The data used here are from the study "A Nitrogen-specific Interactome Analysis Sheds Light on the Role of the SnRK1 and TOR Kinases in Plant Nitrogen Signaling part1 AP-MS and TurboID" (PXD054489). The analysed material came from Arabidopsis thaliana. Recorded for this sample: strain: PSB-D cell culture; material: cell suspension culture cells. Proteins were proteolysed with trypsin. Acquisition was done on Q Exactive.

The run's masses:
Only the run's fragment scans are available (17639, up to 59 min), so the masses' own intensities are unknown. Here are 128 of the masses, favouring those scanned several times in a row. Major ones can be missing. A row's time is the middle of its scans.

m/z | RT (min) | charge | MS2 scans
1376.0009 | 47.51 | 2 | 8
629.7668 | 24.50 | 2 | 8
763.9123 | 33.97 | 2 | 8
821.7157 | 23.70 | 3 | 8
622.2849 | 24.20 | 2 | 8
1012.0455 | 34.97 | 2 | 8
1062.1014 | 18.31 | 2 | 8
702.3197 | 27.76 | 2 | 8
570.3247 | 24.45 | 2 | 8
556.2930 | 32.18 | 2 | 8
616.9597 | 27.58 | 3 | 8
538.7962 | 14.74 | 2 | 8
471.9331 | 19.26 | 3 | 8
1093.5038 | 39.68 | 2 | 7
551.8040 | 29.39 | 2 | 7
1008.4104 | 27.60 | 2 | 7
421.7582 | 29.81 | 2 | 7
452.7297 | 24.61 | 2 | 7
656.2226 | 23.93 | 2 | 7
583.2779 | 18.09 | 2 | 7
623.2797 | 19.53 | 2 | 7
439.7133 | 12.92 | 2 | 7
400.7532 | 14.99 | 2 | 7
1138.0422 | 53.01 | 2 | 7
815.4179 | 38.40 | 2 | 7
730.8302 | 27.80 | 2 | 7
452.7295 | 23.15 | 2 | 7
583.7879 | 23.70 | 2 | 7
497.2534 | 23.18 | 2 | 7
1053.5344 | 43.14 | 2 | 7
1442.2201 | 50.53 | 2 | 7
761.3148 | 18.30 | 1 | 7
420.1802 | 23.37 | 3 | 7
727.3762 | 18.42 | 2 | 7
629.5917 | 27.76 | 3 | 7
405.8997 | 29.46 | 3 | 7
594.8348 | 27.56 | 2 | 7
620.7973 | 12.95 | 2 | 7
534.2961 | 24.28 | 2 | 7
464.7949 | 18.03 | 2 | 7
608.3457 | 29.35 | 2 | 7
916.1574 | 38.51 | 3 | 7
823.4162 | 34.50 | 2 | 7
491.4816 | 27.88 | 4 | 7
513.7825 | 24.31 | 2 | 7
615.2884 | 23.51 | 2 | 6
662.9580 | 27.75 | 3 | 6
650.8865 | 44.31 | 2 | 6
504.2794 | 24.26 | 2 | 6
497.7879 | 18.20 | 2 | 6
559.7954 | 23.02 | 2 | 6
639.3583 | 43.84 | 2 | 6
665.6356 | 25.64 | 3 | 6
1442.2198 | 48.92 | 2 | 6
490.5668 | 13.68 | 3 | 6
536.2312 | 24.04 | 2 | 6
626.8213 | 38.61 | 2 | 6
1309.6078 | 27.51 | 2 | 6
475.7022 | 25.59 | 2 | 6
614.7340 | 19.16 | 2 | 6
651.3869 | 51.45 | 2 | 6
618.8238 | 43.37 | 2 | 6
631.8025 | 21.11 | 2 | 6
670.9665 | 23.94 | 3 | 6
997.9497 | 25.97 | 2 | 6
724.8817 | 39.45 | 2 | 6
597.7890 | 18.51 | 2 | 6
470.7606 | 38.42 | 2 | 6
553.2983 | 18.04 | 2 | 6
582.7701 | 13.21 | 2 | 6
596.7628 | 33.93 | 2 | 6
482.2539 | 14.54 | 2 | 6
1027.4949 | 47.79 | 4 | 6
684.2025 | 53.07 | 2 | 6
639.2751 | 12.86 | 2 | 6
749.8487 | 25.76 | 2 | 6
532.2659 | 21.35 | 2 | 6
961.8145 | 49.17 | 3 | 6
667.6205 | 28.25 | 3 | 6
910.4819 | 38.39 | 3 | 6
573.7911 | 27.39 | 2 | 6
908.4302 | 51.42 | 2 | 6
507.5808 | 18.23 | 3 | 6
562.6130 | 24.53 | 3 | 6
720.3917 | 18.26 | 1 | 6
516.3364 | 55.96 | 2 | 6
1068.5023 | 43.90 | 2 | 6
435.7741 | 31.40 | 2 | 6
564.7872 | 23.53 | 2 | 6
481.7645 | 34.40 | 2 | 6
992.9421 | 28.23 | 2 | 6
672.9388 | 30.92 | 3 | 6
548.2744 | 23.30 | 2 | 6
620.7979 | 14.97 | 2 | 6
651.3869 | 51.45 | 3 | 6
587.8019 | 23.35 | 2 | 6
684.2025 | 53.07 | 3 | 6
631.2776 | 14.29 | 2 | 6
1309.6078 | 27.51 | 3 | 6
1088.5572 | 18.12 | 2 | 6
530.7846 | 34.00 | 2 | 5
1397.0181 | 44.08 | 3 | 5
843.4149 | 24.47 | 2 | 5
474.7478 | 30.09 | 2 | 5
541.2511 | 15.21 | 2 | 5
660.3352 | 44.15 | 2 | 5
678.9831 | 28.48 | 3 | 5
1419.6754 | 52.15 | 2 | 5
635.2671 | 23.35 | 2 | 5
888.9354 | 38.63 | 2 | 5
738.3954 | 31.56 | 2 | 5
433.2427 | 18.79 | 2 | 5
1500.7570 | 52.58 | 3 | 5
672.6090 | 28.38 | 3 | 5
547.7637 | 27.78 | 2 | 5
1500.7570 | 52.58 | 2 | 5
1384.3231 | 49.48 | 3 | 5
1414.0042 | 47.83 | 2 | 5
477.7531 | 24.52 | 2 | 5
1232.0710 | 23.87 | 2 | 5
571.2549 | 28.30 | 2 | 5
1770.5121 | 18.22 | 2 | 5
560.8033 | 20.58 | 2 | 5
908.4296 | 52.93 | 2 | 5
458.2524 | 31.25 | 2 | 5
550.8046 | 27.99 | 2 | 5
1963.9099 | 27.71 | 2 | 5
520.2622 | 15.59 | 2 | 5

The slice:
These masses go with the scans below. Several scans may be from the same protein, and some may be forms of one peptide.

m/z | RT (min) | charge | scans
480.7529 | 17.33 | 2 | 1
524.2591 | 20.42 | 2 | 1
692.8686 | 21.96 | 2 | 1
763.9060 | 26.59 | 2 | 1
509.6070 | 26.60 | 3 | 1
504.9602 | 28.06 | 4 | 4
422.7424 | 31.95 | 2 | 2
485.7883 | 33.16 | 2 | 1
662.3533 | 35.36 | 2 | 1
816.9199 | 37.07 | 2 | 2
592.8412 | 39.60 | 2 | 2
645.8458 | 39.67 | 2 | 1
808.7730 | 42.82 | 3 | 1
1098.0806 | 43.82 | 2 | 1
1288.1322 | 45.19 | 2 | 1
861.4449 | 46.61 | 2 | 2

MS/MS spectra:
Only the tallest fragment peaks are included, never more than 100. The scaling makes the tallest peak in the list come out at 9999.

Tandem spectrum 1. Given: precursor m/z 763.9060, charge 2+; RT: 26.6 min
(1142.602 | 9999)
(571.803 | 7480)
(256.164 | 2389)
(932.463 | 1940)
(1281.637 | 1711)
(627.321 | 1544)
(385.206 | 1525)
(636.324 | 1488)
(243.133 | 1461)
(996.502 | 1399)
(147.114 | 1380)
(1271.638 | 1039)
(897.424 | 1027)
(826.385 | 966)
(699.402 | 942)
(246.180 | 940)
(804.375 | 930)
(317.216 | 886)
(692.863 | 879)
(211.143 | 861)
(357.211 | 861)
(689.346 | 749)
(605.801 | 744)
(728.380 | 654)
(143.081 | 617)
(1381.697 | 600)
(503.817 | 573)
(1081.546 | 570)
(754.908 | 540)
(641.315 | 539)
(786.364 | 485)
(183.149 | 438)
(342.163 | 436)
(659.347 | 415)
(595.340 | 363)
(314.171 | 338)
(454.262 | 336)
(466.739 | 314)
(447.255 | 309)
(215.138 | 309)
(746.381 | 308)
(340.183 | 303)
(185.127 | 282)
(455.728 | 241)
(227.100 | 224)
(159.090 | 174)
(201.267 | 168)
Candidate sequences:
* AALEPIKDNEEAVK, probability 0.99
From: Methylenetetrahydrofolate reductase (NADH) 2 (MTHFR2, O80585)
Explained peaks: 1142.60 y(10); 571.80 y(10)²⁺; 256.16 b(3); 932.46 y(8); 1281.64 b(12); 627.32 y(11)-H2O²⁺; 385.21 b(4); 636.32 y(11)²⁺; 243.13 LE internal; 147.11 y(1); 1271.64 y(11); 246.18 y(2); 804.38 y(7); 317.22 y(3); 692.86 y(12)²⁺; 211.14 PI internal; 357.21 a(4); 689.35 y(6); 605.80 b(11)²⁺; 728.38 y(13)²⁺; 143.08 b(2); 1081.55 b(10); 754.91 prec-H2O²⁺; 641.32 b(12)²⁺; 786.36 y(7)-H2O; 183.15 PI-CO internal; 595.34 b(6); 314.17 ALE internal; 454.26 PIKD internal; 466.74 y(8)²⁺; 215.14 LE-CO internal; 340.18 LEP internal; 185.13 AL internal; 227.10 EP internal

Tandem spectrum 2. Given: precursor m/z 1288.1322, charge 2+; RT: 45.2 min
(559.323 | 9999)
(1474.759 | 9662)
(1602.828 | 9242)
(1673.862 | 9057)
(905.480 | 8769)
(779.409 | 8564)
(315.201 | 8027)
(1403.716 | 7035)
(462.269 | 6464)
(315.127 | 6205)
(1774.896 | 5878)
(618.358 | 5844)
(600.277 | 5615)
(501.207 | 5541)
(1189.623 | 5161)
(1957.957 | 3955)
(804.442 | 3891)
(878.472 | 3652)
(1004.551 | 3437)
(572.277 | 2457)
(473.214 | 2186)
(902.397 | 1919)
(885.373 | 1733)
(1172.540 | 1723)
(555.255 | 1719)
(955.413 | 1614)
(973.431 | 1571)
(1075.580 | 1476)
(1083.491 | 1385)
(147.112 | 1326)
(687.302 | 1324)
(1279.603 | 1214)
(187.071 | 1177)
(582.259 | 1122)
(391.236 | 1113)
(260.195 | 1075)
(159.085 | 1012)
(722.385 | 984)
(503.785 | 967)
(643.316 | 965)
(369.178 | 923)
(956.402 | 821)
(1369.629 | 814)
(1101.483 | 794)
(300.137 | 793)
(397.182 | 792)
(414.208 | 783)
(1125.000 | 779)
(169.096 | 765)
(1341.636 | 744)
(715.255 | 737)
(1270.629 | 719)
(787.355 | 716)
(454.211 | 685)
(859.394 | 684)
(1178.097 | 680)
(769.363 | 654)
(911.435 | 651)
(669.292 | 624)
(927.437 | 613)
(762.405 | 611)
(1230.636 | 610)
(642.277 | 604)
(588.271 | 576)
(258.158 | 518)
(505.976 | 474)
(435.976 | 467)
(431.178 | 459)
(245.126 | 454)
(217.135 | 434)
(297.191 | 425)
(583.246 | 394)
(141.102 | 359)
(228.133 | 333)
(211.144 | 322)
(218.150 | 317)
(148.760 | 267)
Candidate sequences:
* GEQWVSNTAQADVNAVTWGVFPAK, probability 0.99
From: Methylenetetrahydrofolate reductase (NADH) 2 (MTHFR2, O80585)
Explained peaks: 1474.76 y(14); 1602.83 y(15); 1673.86 y(16); 905.48 y(8); 315.20 y(3); 1403.72 y(13); 462.27 y(4); 315.13 b(3); 1774.90 y(17); 618.36 y(6); 600.28 b(5); 501.21 b(4); 1189.62 y(11); 1957.96 y(19)-H2O; 804.44 y(7); 1004.55 y(9); 572.28 a(5); 473.21 a(4); 902.40 b(8); 885.37 b(8)-NH3; 1172.54 b(11); 955.41 b(9)-H2O; 973.43 b(9); 1075.58 y(10); 1083.49 b(10)-H2O; 147.11 y(1); 687.30 b(6); 1279.60 prec-NH3²⁺; 187.07 b(2); 582.26 b(5)-H2O; 956.40 b(9)-NH3; 1101.48 b(10); 169.10 PA internal; 669.29 b(6)-H2O; 245.13 FP internal; 217.14 FP-CO internal; 297.19 y(3)-H2O; 583.25 b(5)-NH3; 141.10 PA-CO internal; 218.15 y(2)

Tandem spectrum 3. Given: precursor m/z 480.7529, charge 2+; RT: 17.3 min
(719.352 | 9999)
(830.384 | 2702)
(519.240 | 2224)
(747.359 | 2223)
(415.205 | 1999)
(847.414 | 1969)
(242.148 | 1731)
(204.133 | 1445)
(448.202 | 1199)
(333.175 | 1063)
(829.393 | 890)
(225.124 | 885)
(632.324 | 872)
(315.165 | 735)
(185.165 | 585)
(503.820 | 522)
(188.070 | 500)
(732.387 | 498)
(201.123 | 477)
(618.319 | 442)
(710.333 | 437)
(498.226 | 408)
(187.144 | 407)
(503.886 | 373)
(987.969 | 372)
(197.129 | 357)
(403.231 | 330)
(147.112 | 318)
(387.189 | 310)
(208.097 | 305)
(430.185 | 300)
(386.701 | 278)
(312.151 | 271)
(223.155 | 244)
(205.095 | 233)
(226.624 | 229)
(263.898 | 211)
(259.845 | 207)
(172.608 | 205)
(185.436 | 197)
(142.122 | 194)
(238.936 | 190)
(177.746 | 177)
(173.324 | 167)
Candidate sequences:
* IQSLADEGK, probability 0.99
From: Methylenetetrahydrofolate reductase (NADH) 2 (MTHFR2, O80585)
Explained peaks: 719.35 y(7); 830.38 y(8)-NH3; 519.24 y(5); 415.21 y(8)-H2O²⁺; 847.41 y(8); 242.15 b(2); 204.13 y(2); 448.20 y(4); 333.18 y(3); 829.39 y(8)-H2O; 225.12 b(2)-NH3; 632.32 y(6); 315.17 y(3)-H2O; 201.12 SL internal; 147.11 y(1); 387.19 SLAD internal; 312.15 b(3)-NH3

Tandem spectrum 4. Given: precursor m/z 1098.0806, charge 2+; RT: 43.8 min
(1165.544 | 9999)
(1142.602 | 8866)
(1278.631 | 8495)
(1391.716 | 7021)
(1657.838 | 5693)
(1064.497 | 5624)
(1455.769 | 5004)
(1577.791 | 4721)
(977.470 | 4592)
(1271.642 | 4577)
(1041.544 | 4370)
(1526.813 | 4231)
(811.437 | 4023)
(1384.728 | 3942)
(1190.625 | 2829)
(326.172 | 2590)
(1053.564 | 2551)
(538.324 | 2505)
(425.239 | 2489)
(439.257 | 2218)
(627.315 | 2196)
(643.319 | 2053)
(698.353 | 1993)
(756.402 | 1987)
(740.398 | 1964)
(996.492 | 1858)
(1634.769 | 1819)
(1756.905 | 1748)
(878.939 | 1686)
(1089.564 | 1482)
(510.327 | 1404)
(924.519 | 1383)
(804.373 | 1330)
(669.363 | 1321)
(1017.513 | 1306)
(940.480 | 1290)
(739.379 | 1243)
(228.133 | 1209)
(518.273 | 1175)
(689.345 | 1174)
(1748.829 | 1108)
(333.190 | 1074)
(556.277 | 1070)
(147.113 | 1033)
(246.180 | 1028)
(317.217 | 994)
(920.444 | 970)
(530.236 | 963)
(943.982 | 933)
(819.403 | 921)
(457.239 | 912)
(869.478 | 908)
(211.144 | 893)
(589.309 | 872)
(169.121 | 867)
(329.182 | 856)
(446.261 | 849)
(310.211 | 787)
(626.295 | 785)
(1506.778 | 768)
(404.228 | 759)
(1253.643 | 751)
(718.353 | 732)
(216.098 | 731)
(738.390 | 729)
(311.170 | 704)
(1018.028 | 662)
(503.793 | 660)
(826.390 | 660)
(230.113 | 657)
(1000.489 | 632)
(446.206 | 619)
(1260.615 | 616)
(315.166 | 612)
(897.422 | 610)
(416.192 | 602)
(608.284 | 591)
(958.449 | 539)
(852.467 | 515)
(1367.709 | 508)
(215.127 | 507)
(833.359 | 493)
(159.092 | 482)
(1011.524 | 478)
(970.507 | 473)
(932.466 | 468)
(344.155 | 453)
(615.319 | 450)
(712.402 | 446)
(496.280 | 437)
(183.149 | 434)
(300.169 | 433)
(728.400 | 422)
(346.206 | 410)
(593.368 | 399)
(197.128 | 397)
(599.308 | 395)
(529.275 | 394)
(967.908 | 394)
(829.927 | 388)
Against scan 1, this peptide measures about 668.35 Da heavier. Shared peaks include that scan's y(1), y(2), y(3), y(6), y(7), y(8), y(10) and y(11). Shifted by that mass: scan 1's b(2) to 811.44 (b(8) here), b(3) to 924.52 (b(9) here), b(4) to 1053.56 (b(10) here).
Candidate sequences:
* IPVEVMAALEPIKDNEEAVK, probability 0.99
From: Methylenetetrahydrofolate reductase (NADH) 2 (MTHFR2, O80585)
Explained peaks: 1142.60 y(10); 1657.84 y(15); 1455.77 y(13); 1271.64 y(11); 1041.54 y(19)²⁺; 1526.81 y(14); 811.44 b(8); 1384.73 y(12); 326.17 PVE internal; 1053.56 b(10); 538.32 b(5); 425.24 PVEV internal; 439.26 b(4); 627.32 y(11)-H2O²⁺; 740.40 b(7); 1756.91 y(16); 1089.56 prec-NH3²⁺; 510.33 a(5); 924.52 b(9); 804.37 y(7); 669.36 b(6); 689.35 y(6); 556.28 PVEVM internal; 147.11 y(1); 246.18 y(2); 317.22 y(3); 211.14 b(2); 446.26 y(4); 310.21 b(3); 1253.64 y(11)-H2O; 1367.71 y(12)-NH3; 932.47 y(8); 712.40 a(7); 183.15 a(2); 197.13 PV internal

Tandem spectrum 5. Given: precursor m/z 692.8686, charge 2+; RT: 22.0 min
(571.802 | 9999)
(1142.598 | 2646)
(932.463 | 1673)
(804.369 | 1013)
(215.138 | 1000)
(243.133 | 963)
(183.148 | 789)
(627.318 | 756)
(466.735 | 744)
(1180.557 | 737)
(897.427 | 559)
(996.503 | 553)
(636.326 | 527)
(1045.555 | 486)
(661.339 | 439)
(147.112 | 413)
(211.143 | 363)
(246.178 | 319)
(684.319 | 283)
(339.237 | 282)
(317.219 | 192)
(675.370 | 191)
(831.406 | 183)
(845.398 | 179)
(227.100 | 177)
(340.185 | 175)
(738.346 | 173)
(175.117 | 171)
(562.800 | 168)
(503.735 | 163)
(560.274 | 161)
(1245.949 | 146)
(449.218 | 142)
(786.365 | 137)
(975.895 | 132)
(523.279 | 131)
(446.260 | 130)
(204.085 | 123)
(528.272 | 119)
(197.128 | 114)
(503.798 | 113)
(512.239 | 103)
Relative to scan 1, the neutral mass is about 142.07 Da lighter. Shared peaks include scan 1's y(2), y(3), y(7), y(8), y(8)²⁺, y(10), y(10)²⁺ and y(11)²⁺. Shifted by that mass: scan 1's b(4) to 243.13 (b(2) here).
Candidate sequences:
* LEPIKDNEEAVK, probability 0.99
From: Methylenetetrahydrofolate reductase (NADH) 2 (MTHFR2, O80585)
Explained peaks: 571.80 y(10)²⁺; 1142.60 y(10); 932.46 y(8); 804.37 y(7); 215.14 a(2); 243.13 b(2); 183.15 PI-CO internal; 627.32 y(11)-H2O²⁺; 466.74 y(8)²⁺; 636.33 y(11)²⁺; 1045.56 y(9); 147.11 y(1); 211.14 PI internal; 246.18 y(2); 339.24 PIK internal; 317.22 y(3); 227.10 EP internal; 340.19 b(3); 562.80 y(10)-H2O²⁺; 786.37 y(7)-H2O; 523.28 y(9)²⁺; 446.26 y(4)

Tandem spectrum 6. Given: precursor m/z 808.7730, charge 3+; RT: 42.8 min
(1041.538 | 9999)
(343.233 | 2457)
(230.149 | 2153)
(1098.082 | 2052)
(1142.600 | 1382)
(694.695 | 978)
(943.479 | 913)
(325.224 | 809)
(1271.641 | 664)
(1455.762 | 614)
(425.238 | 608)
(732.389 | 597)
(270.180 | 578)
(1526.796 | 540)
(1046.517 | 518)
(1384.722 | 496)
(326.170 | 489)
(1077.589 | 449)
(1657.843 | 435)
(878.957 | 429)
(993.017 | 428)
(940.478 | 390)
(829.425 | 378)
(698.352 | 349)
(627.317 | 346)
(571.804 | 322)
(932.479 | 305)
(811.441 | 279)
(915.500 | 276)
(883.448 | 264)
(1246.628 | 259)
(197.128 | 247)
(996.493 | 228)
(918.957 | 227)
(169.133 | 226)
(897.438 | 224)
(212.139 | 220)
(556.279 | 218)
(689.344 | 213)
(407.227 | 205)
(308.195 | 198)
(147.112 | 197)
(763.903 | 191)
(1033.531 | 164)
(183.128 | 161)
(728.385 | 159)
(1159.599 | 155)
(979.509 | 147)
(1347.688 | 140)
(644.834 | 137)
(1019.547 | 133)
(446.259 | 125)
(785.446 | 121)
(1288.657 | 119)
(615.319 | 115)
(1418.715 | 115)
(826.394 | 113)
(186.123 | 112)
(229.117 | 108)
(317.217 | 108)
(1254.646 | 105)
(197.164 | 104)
Against scan 4, this peptide measures about 229.15 Da heavier. Shared peaks include scan 4's y(6), y(10), y(11), y(12), y(13), y(14), y(15) and y(19)²⁺.
Candidate sequences:
* TKIPVEVMAALEPIKDNEEAVK, probability 0.99
From: Methylenetetrahydrofolate reductase (NADH) 2 (MTHFR2, O80585)
Explained peaks: 1041.54 y(19)²⁺; 343.23 b(3); 230.15 b(2); 1098.08 y(20)²⁺; 1142.60 y(10); 694.70 y(19)³⁺; 943.48 y(17)²⁺; 325.22 b(3)-H2O; 1271.64 y(11); 1455.76 y(13); 425.24 PVEV internal; 732.39 y(20)³⁺; 270.18 b(5)²⁺; 1526.80 y(14); 1384.72 y(12); 326.17 PVE internal; 1657.84 y(15); 878.96 y(16)²⁺; 993.02 y(18)²⁺; 829.43 y(15)²⁺; 627.32 y(11)-H2O²⁺; 571.80 y(10)²⁺; 197.13 PV internal; 169.13 PV-CO internal; 212.14 b(2)-H2O; 556.28 PVEVM internal; 689.34 y(6); 147.11 y(1); 763.90 y(14)²⁺; 728.39 y(13)²⁺; 446.26 y(4); 229.12 VE internal; 317.22 y(3)

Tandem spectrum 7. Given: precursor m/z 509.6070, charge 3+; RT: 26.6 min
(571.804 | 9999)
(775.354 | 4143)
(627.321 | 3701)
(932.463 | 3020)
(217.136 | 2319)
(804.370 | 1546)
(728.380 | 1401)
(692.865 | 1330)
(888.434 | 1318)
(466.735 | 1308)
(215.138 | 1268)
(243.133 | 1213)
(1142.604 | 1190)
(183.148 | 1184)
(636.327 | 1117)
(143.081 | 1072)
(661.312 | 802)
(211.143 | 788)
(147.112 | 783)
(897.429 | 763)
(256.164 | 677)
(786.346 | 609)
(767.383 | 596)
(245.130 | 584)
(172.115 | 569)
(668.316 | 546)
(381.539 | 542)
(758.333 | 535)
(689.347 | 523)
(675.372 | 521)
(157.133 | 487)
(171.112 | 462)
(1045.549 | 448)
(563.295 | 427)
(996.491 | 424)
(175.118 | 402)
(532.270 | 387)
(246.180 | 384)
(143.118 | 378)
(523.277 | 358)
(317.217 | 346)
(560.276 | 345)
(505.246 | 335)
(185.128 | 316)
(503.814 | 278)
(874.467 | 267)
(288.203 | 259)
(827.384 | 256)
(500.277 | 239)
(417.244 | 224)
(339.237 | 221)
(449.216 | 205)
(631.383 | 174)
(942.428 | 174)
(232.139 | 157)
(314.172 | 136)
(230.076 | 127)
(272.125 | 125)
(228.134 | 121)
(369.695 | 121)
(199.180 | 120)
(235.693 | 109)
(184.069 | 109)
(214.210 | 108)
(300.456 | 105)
The same neutral mass as scan 1, at another charge and at about the same time. Shared peaks include that scan's y(7), y(8), y(8)²⁺, y(10), y(10)²⁺, y(11)²⁺, y(12)²⁺ and y(13)²⁺.
Candidate sequences:
* AALEPIKDNEEAVK, probability 0.99
From: Methylenetetrahydrofolate reductase (NADH) 2 (MTHFR2, O80585)
Explained peaks: 571.80 y(10)²⁺; 627.32 y(11)-H2O²⁺; 932.46 y(8); 804.37 y(7); 728.38 y(13)²⁺; 692.87 y(12)²⁺; 466.74 y(8)²⁺; 215.14 LE-CO internal; 243.13 LE internal; 1142.60 y(10); 183.15 PI-CO internal; 636.33 y(11)²⁺; 143.08 b(2); 211.14 PI internal; 147.11 y(1); 256.16 b(3); 689.35 y(6); 157.13 AL-CO internal; 171.11 AV internal; 1045.55 y(9); 563.30 y(10)-NH3²⁺; 532.27 b(10)-H2O²⁺; 246.18 y(2); 143.12 AV-CO internal; 523.28 y(9)²⁺; 317.22 y(3); 185.13 AL internal; 339.24 PIK internal; 314.17 ALE internal; 230.08 DN internal

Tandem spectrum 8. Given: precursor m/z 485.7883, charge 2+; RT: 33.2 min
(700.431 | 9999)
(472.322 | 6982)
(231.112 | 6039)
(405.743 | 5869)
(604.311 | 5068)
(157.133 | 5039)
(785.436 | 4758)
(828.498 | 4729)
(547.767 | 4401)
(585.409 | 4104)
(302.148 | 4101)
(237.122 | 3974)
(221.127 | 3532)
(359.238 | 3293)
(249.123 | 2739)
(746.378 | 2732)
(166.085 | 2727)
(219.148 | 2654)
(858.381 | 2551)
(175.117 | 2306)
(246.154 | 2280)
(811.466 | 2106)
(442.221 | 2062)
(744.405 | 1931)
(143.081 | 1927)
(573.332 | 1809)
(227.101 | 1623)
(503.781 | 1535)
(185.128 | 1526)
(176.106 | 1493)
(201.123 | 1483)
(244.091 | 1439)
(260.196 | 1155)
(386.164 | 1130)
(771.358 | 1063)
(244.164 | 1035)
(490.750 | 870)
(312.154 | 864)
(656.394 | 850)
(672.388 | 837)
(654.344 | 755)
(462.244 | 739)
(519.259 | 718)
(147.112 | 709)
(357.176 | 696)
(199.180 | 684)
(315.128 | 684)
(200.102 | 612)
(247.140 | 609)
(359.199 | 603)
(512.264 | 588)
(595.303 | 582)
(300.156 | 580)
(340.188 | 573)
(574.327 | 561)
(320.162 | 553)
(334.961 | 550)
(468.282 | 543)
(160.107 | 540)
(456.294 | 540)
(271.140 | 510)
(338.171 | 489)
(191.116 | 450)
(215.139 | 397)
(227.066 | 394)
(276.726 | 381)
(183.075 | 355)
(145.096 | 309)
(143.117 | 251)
Candidate sequences:
* AAQDILLAR, probability 0.99
From: Fructose-bisphosphate aldolase 1, chloroplastic (FBA1, Q9SJU4)
Explained peaks: 700.43 y(6); 472.32 y(4); 405.74 y(7)-H2O²⁺; 828.50 y(7); 585.41 y(5); 359.24 y(3); 175.12 y(1); 246.15 y(2); 811.47 y(7)-NH3; 143.08 b(2); 386.16 b(4); 357.18 QDI internal; 315.13 AQD internal; 595.30 b(6)-NH3; 271.14 b(3)

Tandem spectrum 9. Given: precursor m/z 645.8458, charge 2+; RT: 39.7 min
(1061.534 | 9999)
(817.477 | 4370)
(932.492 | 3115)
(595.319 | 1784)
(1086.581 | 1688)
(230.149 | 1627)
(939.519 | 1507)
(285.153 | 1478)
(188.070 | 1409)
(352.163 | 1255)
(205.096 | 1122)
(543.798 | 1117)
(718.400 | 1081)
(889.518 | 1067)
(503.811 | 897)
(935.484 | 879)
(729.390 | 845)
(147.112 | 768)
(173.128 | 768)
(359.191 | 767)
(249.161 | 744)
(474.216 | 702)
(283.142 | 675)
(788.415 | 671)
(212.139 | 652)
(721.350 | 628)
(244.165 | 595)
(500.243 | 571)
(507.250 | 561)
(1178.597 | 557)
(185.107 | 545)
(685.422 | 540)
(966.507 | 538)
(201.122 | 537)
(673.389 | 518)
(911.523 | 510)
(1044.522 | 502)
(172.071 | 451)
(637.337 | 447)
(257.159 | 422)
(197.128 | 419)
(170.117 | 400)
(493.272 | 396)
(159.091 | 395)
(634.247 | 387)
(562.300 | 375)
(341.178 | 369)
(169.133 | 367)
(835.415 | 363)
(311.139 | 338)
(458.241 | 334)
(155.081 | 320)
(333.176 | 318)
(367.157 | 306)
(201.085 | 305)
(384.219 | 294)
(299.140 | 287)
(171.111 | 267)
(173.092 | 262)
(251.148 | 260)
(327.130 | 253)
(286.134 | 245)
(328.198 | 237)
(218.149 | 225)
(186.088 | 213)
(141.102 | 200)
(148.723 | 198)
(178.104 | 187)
Candidate sequences:
* TKEDVRPIFW, probability 0.99
From: Methylenetetrahydrofolate reductase (NADH) 2 (MTHFR2, O80585) (or a close relative)
Explained peaks: 1061.53 y(8); 932.49 y(7); 595.32 y(9)²⁺; 1086.58 b(9); 230.15 b(2); 939.52 b(8); 352.16 y(2); 205.10 y(1); 543.80 b(9)²⁺; 718.40 y(5); 729.39 b(6); 359.19 b(3); 474.22 b(4); 212.14 b(2)-H2O; 500.24 EDVR internal; 911.52 a(8); 159.09 Imm-W; 562.30 y(4); 341.18 b(3)-H2O; 458.24 y(7)-NH3²⁺

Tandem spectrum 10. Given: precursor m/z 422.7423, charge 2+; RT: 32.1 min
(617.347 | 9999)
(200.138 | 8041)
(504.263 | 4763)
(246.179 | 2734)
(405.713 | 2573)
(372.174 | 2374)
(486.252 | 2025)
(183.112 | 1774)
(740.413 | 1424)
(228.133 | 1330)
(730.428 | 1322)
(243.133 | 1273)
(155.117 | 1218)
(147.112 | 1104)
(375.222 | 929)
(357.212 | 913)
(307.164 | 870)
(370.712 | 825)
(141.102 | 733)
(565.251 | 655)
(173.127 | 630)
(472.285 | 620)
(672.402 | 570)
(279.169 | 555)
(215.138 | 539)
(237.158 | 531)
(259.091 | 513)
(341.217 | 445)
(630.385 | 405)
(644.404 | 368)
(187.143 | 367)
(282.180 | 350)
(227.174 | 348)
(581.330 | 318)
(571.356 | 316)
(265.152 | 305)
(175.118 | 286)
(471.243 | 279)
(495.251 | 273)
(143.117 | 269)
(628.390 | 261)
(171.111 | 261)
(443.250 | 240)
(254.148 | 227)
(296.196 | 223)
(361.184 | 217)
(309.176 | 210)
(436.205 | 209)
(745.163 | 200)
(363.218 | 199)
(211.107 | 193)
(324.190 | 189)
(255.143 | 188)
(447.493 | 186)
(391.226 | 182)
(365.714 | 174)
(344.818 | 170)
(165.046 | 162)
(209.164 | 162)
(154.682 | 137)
Candidate sequences:
* NLLEEVK, probability 0.99
From: Methylenetetrahydrofolate reductase (NADH) 2 (MTHFR2, O80585)
Explained peaks: 617.35 y(5); 200.14 a(2); 504.26 y(4); 246.18 y(2); 372.17 LEE internal; 486.25 y(4)-H2O; 228.13 b(2); 730.43 y(6); 243.13 LE internal; 147.11 y(1); 375.22 y(3); 357.21 y(3)-H2O; 215.14 LE-CO internal; 259.09 EE internal; 341.22 b(3); 227.17 LL internal; 471.24 LEEV internal; 309.18 y(5)²⁺; 211.11 b(2)-NH3; 324.19 b(3)-NH3; 365.71 y(6)²⁺

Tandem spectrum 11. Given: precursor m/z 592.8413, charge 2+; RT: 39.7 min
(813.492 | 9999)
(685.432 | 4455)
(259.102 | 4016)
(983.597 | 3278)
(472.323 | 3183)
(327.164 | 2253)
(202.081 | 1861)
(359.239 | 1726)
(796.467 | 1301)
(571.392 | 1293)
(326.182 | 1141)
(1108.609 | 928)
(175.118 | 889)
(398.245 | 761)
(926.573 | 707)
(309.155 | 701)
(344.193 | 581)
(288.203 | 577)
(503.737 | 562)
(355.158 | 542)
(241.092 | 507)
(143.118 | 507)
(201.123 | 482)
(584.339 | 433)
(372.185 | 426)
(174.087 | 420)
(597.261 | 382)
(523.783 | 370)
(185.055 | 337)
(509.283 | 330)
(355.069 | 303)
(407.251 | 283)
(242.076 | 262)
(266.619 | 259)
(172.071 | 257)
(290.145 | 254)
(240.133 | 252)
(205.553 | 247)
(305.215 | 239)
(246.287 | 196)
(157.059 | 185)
Candidate sequences:
* SNGIQNVLALR, probability 0.99
From: Methylenetetrahydrofolate reductase (NADH) 2 (MTHFR2, O80585) (or a close relative)
Explained peaks: 813.49 y(7); 685.43 y(6); 259.10 b(3); 983.60 y(9); 472.32 y(4); 202.08 b(2); 359.24 y(3); 796.47 y(7)-NH3; 571.39 y(5); 175.12 y(1); 926.57 y(8); 344.19 a(4); 288.20 y(2); 355.16 b(4)-NH3; 241.09 b(3)-H2O; 372.19 b(4); 174.09 a(2); 597.26 b(6)-NH3; 185.06 b(2)-NH3; 407.25 y(7)²⁺; 242.08 b(3)-NH3; 172.07 NG internal

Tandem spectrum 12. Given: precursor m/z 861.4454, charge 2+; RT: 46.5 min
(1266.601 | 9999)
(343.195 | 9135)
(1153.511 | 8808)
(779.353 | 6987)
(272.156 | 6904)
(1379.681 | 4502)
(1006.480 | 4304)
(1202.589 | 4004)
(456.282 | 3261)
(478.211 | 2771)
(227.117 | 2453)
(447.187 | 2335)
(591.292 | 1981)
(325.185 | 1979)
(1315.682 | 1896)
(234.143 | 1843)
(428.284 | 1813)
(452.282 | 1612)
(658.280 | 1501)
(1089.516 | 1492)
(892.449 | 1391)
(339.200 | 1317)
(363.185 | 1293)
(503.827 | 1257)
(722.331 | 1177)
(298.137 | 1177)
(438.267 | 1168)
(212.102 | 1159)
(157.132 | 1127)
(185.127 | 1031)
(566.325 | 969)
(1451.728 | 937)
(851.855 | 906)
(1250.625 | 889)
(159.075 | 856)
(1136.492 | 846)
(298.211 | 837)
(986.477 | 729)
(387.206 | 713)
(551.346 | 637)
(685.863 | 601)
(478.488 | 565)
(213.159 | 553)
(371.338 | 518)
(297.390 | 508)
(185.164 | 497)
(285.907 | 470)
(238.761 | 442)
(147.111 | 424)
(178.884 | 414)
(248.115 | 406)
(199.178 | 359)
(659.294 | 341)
Candidate sequences:
* SALAILM[+15.9949]NLGMIDESK, probability 0.99
From: Methylenetetrahydrofolate reductase (NADH) 2 (MTHFR2, O80585)
Explained peaks: 1266.60 y(11); 343.20 b(4); 1153.51 y(10); 779.35 y(7); 272.16 b(3); 1379.68 y(12); 1006.48 y(9); 456.28 b(5); 478.21 y(4); 591.29 y(5); 325.19 b(4)-H2O; 1315.68 y(12)-CH4SO; 234.14 y(2); 428.28 a(5); 1089.52 y(10)-CH4SO; 892.45 y(8); 363.19 y(3); 722.33 y(6); 438.27 b(5)-H2O; 157.13 AL-CO internal; 185.13 AL internal; 159.08 b(2); 1136.49 y(10)-NH3; 298.21 LAI internal; 551.35 b(6)-H2O; 147.11 y(1)

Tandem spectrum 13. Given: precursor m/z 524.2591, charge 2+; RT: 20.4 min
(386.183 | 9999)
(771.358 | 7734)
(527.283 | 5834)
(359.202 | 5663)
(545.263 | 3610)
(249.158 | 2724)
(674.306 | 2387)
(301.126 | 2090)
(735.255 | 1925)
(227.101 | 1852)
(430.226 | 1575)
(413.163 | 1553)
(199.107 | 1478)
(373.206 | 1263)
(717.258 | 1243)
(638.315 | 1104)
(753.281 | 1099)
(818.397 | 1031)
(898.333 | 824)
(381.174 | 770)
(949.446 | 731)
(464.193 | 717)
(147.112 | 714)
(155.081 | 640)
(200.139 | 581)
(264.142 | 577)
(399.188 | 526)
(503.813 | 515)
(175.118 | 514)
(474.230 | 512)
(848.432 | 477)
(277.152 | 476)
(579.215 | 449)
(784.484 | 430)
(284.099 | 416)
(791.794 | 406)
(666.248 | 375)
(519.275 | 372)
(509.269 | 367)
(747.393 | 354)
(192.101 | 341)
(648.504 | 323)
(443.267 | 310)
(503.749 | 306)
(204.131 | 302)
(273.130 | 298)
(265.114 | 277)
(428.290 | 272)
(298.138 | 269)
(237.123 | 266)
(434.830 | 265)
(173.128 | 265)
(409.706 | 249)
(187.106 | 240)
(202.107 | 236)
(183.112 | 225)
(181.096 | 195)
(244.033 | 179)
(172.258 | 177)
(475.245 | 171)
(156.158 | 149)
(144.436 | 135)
Candidate sequences:
* LYPEADPSR, probability 0.99
From: Methylenetetrahydrofolate reductase (NADH) 2 (MTHFR2, O80585)
Explained peaks: 386.18 y(7)²⁺; 771.36 y(7); 359.20 y(3); 545.26 y(5); 249.16 a(2); 674.31 y(6); 227.10 PE internal; 413.16 PEAD internal; 199.11 PE-CO internal; 175.12 y(1); 474.23 y(4); 277.15 b(2); 298.14 PEA internal

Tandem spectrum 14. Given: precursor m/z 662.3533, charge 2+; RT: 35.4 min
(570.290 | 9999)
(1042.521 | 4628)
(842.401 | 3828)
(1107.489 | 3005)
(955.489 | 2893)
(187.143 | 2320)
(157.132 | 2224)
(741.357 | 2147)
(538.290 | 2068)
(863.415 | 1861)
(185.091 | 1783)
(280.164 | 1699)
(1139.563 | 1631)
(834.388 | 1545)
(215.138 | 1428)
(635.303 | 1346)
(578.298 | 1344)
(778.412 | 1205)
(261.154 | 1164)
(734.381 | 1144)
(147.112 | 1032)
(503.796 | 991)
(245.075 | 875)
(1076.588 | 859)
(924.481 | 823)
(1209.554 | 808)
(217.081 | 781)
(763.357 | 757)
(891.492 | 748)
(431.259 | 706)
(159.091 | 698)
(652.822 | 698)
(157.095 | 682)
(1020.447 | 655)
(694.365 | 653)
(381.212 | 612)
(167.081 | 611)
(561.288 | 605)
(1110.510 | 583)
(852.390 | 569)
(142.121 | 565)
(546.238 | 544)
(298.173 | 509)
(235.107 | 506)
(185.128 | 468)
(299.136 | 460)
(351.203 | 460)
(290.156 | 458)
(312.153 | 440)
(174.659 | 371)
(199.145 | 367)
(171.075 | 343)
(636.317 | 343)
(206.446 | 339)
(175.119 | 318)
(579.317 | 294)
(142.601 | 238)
Candidate sequences:
* ALPSITYM[+15.9949]AVNK, probability 0.99
From: Methylenetetrahydrofolate reductase (NADH) 2 (MTHFR2, O80585)
Explained peaks: 570.29 y(10)²⁺; 1042.52 y(9); 842.40 y(7); 955.49 y(8); 187.14 IT-CO internal; 157.13 a(2); 741.36 y(6); 538.29 y(10)-CH4SO²⁺; 185.09 PS internal; 280.16 LPS-H2O internal; 1139.56 y(10); 215.14 IT internal; 578.30 y(5); 778.41 y(7)-CH4SO; 261.15 y(2); 147.11 y(1); 891.49 y(8)-CH4SO; 431.26 y(4); 157.10 PS-CO internal; 167.08 PS-H2O internal; 561.29 y(10)-H2O²⁺; 298.17 LPS internal; 185.13 b(2); 351.20 b(4)-H2O

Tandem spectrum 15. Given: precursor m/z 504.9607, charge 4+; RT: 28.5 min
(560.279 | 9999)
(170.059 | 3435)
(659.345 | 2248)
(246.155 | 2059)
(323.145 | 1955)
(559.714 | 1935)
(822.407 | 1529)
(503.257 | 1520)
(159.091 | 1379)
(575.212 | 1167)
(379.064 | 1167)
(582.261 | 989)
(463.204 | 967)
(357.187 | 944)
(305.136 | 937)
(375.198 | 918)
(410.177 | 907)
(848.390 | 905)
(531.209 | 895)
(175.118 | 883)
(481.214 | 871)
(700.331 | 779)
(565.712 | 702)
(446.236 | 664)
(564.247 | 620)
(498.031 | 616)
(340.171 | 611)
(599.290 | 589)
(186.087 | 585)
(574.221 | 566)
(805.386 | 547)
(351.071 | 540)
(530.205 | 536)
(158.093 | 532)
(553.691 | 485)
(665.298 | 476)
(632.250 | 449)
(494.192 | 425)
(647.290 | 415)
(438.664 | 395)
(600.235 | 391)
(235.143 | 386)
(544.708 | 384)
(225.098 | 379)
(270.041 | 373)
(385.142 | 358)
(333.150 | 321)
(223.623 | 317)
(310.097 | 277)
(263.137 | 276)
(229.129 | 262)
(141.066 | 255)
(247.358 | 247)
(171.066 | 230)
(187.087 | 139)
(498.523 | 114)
Candidate sequences: unassigned

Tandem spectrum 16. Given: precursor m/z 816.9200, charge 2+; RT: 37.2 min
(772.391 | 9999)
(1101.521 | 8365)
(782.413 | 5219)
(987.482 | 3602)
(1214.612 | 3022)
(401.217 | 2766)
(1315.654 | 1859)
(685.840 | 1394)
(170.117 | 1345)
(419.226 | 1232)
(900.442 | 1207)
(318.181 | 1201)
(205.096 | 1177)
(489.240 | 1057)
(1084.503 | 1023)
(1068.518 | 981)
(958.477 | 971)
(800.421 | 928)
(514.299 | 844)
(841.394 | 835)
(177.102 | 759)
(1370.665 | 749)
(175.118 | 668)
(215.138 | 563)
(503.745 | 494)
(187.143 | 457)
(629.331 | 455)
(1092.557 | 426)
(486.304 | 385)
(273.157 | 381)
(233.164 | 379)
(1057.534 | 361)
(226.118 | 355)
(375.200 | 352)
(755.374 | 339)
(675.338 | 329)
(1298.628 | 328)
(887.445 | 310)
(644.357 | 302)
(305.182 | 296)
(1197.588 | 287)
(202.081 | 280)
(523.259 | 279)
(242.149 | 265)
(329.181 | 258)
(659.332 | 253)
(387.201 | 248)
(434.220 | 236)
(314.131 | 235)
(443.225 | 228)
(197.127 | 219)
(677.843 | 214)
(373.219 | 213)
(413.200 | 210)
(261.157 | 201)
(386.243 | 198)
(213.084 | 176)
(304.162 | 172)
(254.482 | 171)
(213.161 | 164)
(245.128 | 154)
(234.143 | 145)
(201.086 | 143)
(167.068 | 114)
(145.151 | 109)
Candidate sequences:
* GFLTINSQPSVNAER, probability 0.99
From: Methylenetetrahydrofolate reductase (NADH) 2 (MTHFR2, O80585)
Explained peaks: 772.39 y(7); 1101.52 y(10); 987.48 y(9); 1214.61 y(11); 401.22 b(4)-H2O; 1315.65 y(12); 419.23 b(4); 900.44 y(8); 318.18 b(3); 205.10 b(2); 489.24 y(4); 1084.50 y(10)-NH3; 514.30 b(5)-H2O; 177.10 a(2); 175.12 y(1); 215.14 LT internal; 187.14 LT-CO internal; 629.33 b(6)-NH3; 233.16 FL-CO internal; 226.12 QP internal; 375.20 y(3); 755.37 y(7)-NH3; 675.34 y(6); 1298.63 y(12)-NH3; 1197.59 y(11)-NH3; 202.08 NS internal; 329.18 TIN internal; 443.23 INSQ internal; 197.13 LT-H2O internal; 261.16 FL internal; 304.16 y(2); 201.09 AE internal

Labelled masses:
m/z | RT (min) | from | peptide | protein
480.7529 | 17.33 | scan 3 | IQSLADEGK | MTHFR2
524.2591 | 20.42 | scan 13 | LYPEADPSR | MTHFR2
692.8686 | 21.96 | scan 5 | LEPIKDNEEAVK | MTHFR2
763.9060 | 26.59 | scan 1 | AALEPIKDNEEAVK | MTHFR2
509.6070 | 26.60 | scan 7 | AALEPIKDNEEAVK | MTHFR2
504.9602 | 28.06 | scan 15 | no label | -
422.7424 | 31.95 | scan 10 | NLLEEVK | MTHFR2
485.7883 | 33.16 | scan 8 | AAQDILLAR | FBA1
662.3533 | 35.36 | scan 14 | ALPSITYM[+15.9949]AVNK | MTHFR2
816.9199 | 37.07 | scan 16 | GFLTINSQPSVNAER | MTHFR2
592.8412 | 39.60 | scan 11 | SNGIQNVLALR | MTHFR2 (or a close relative)
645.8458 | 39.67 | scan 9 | TKEDVRPIFW | MTHFR2 (or a close relative)
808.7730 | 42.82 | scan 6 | TKIPVEVMAALEPIKDNEEAVK | MTHFR2
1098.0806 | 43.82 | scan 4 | IPVEVMAALEPIKDNEEAVK | MTHFR2
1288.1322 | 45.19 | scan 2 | GEQWVSNTAQADVNAVTWGVFPAK | MTHFR2
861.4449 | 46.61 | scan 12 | SALAILM[+15.9949]NLGMIDESK | MTHFR2

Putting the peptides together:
- Scans 1, 2, 3, 4, 5, 6, 7, 9, 10, 11, 12, 13, 14 and 16: 13 peptides of Methylenetetrahydrofolate reductase (NADH) 2 (MTHFR2, O80585). These scans cover residues 7-15, 101-111, 239-260, 292-307, 323-332, 435-449, 488-523 and 554-569 of its 594 residues. 2 of the peptides could also come from a close relative.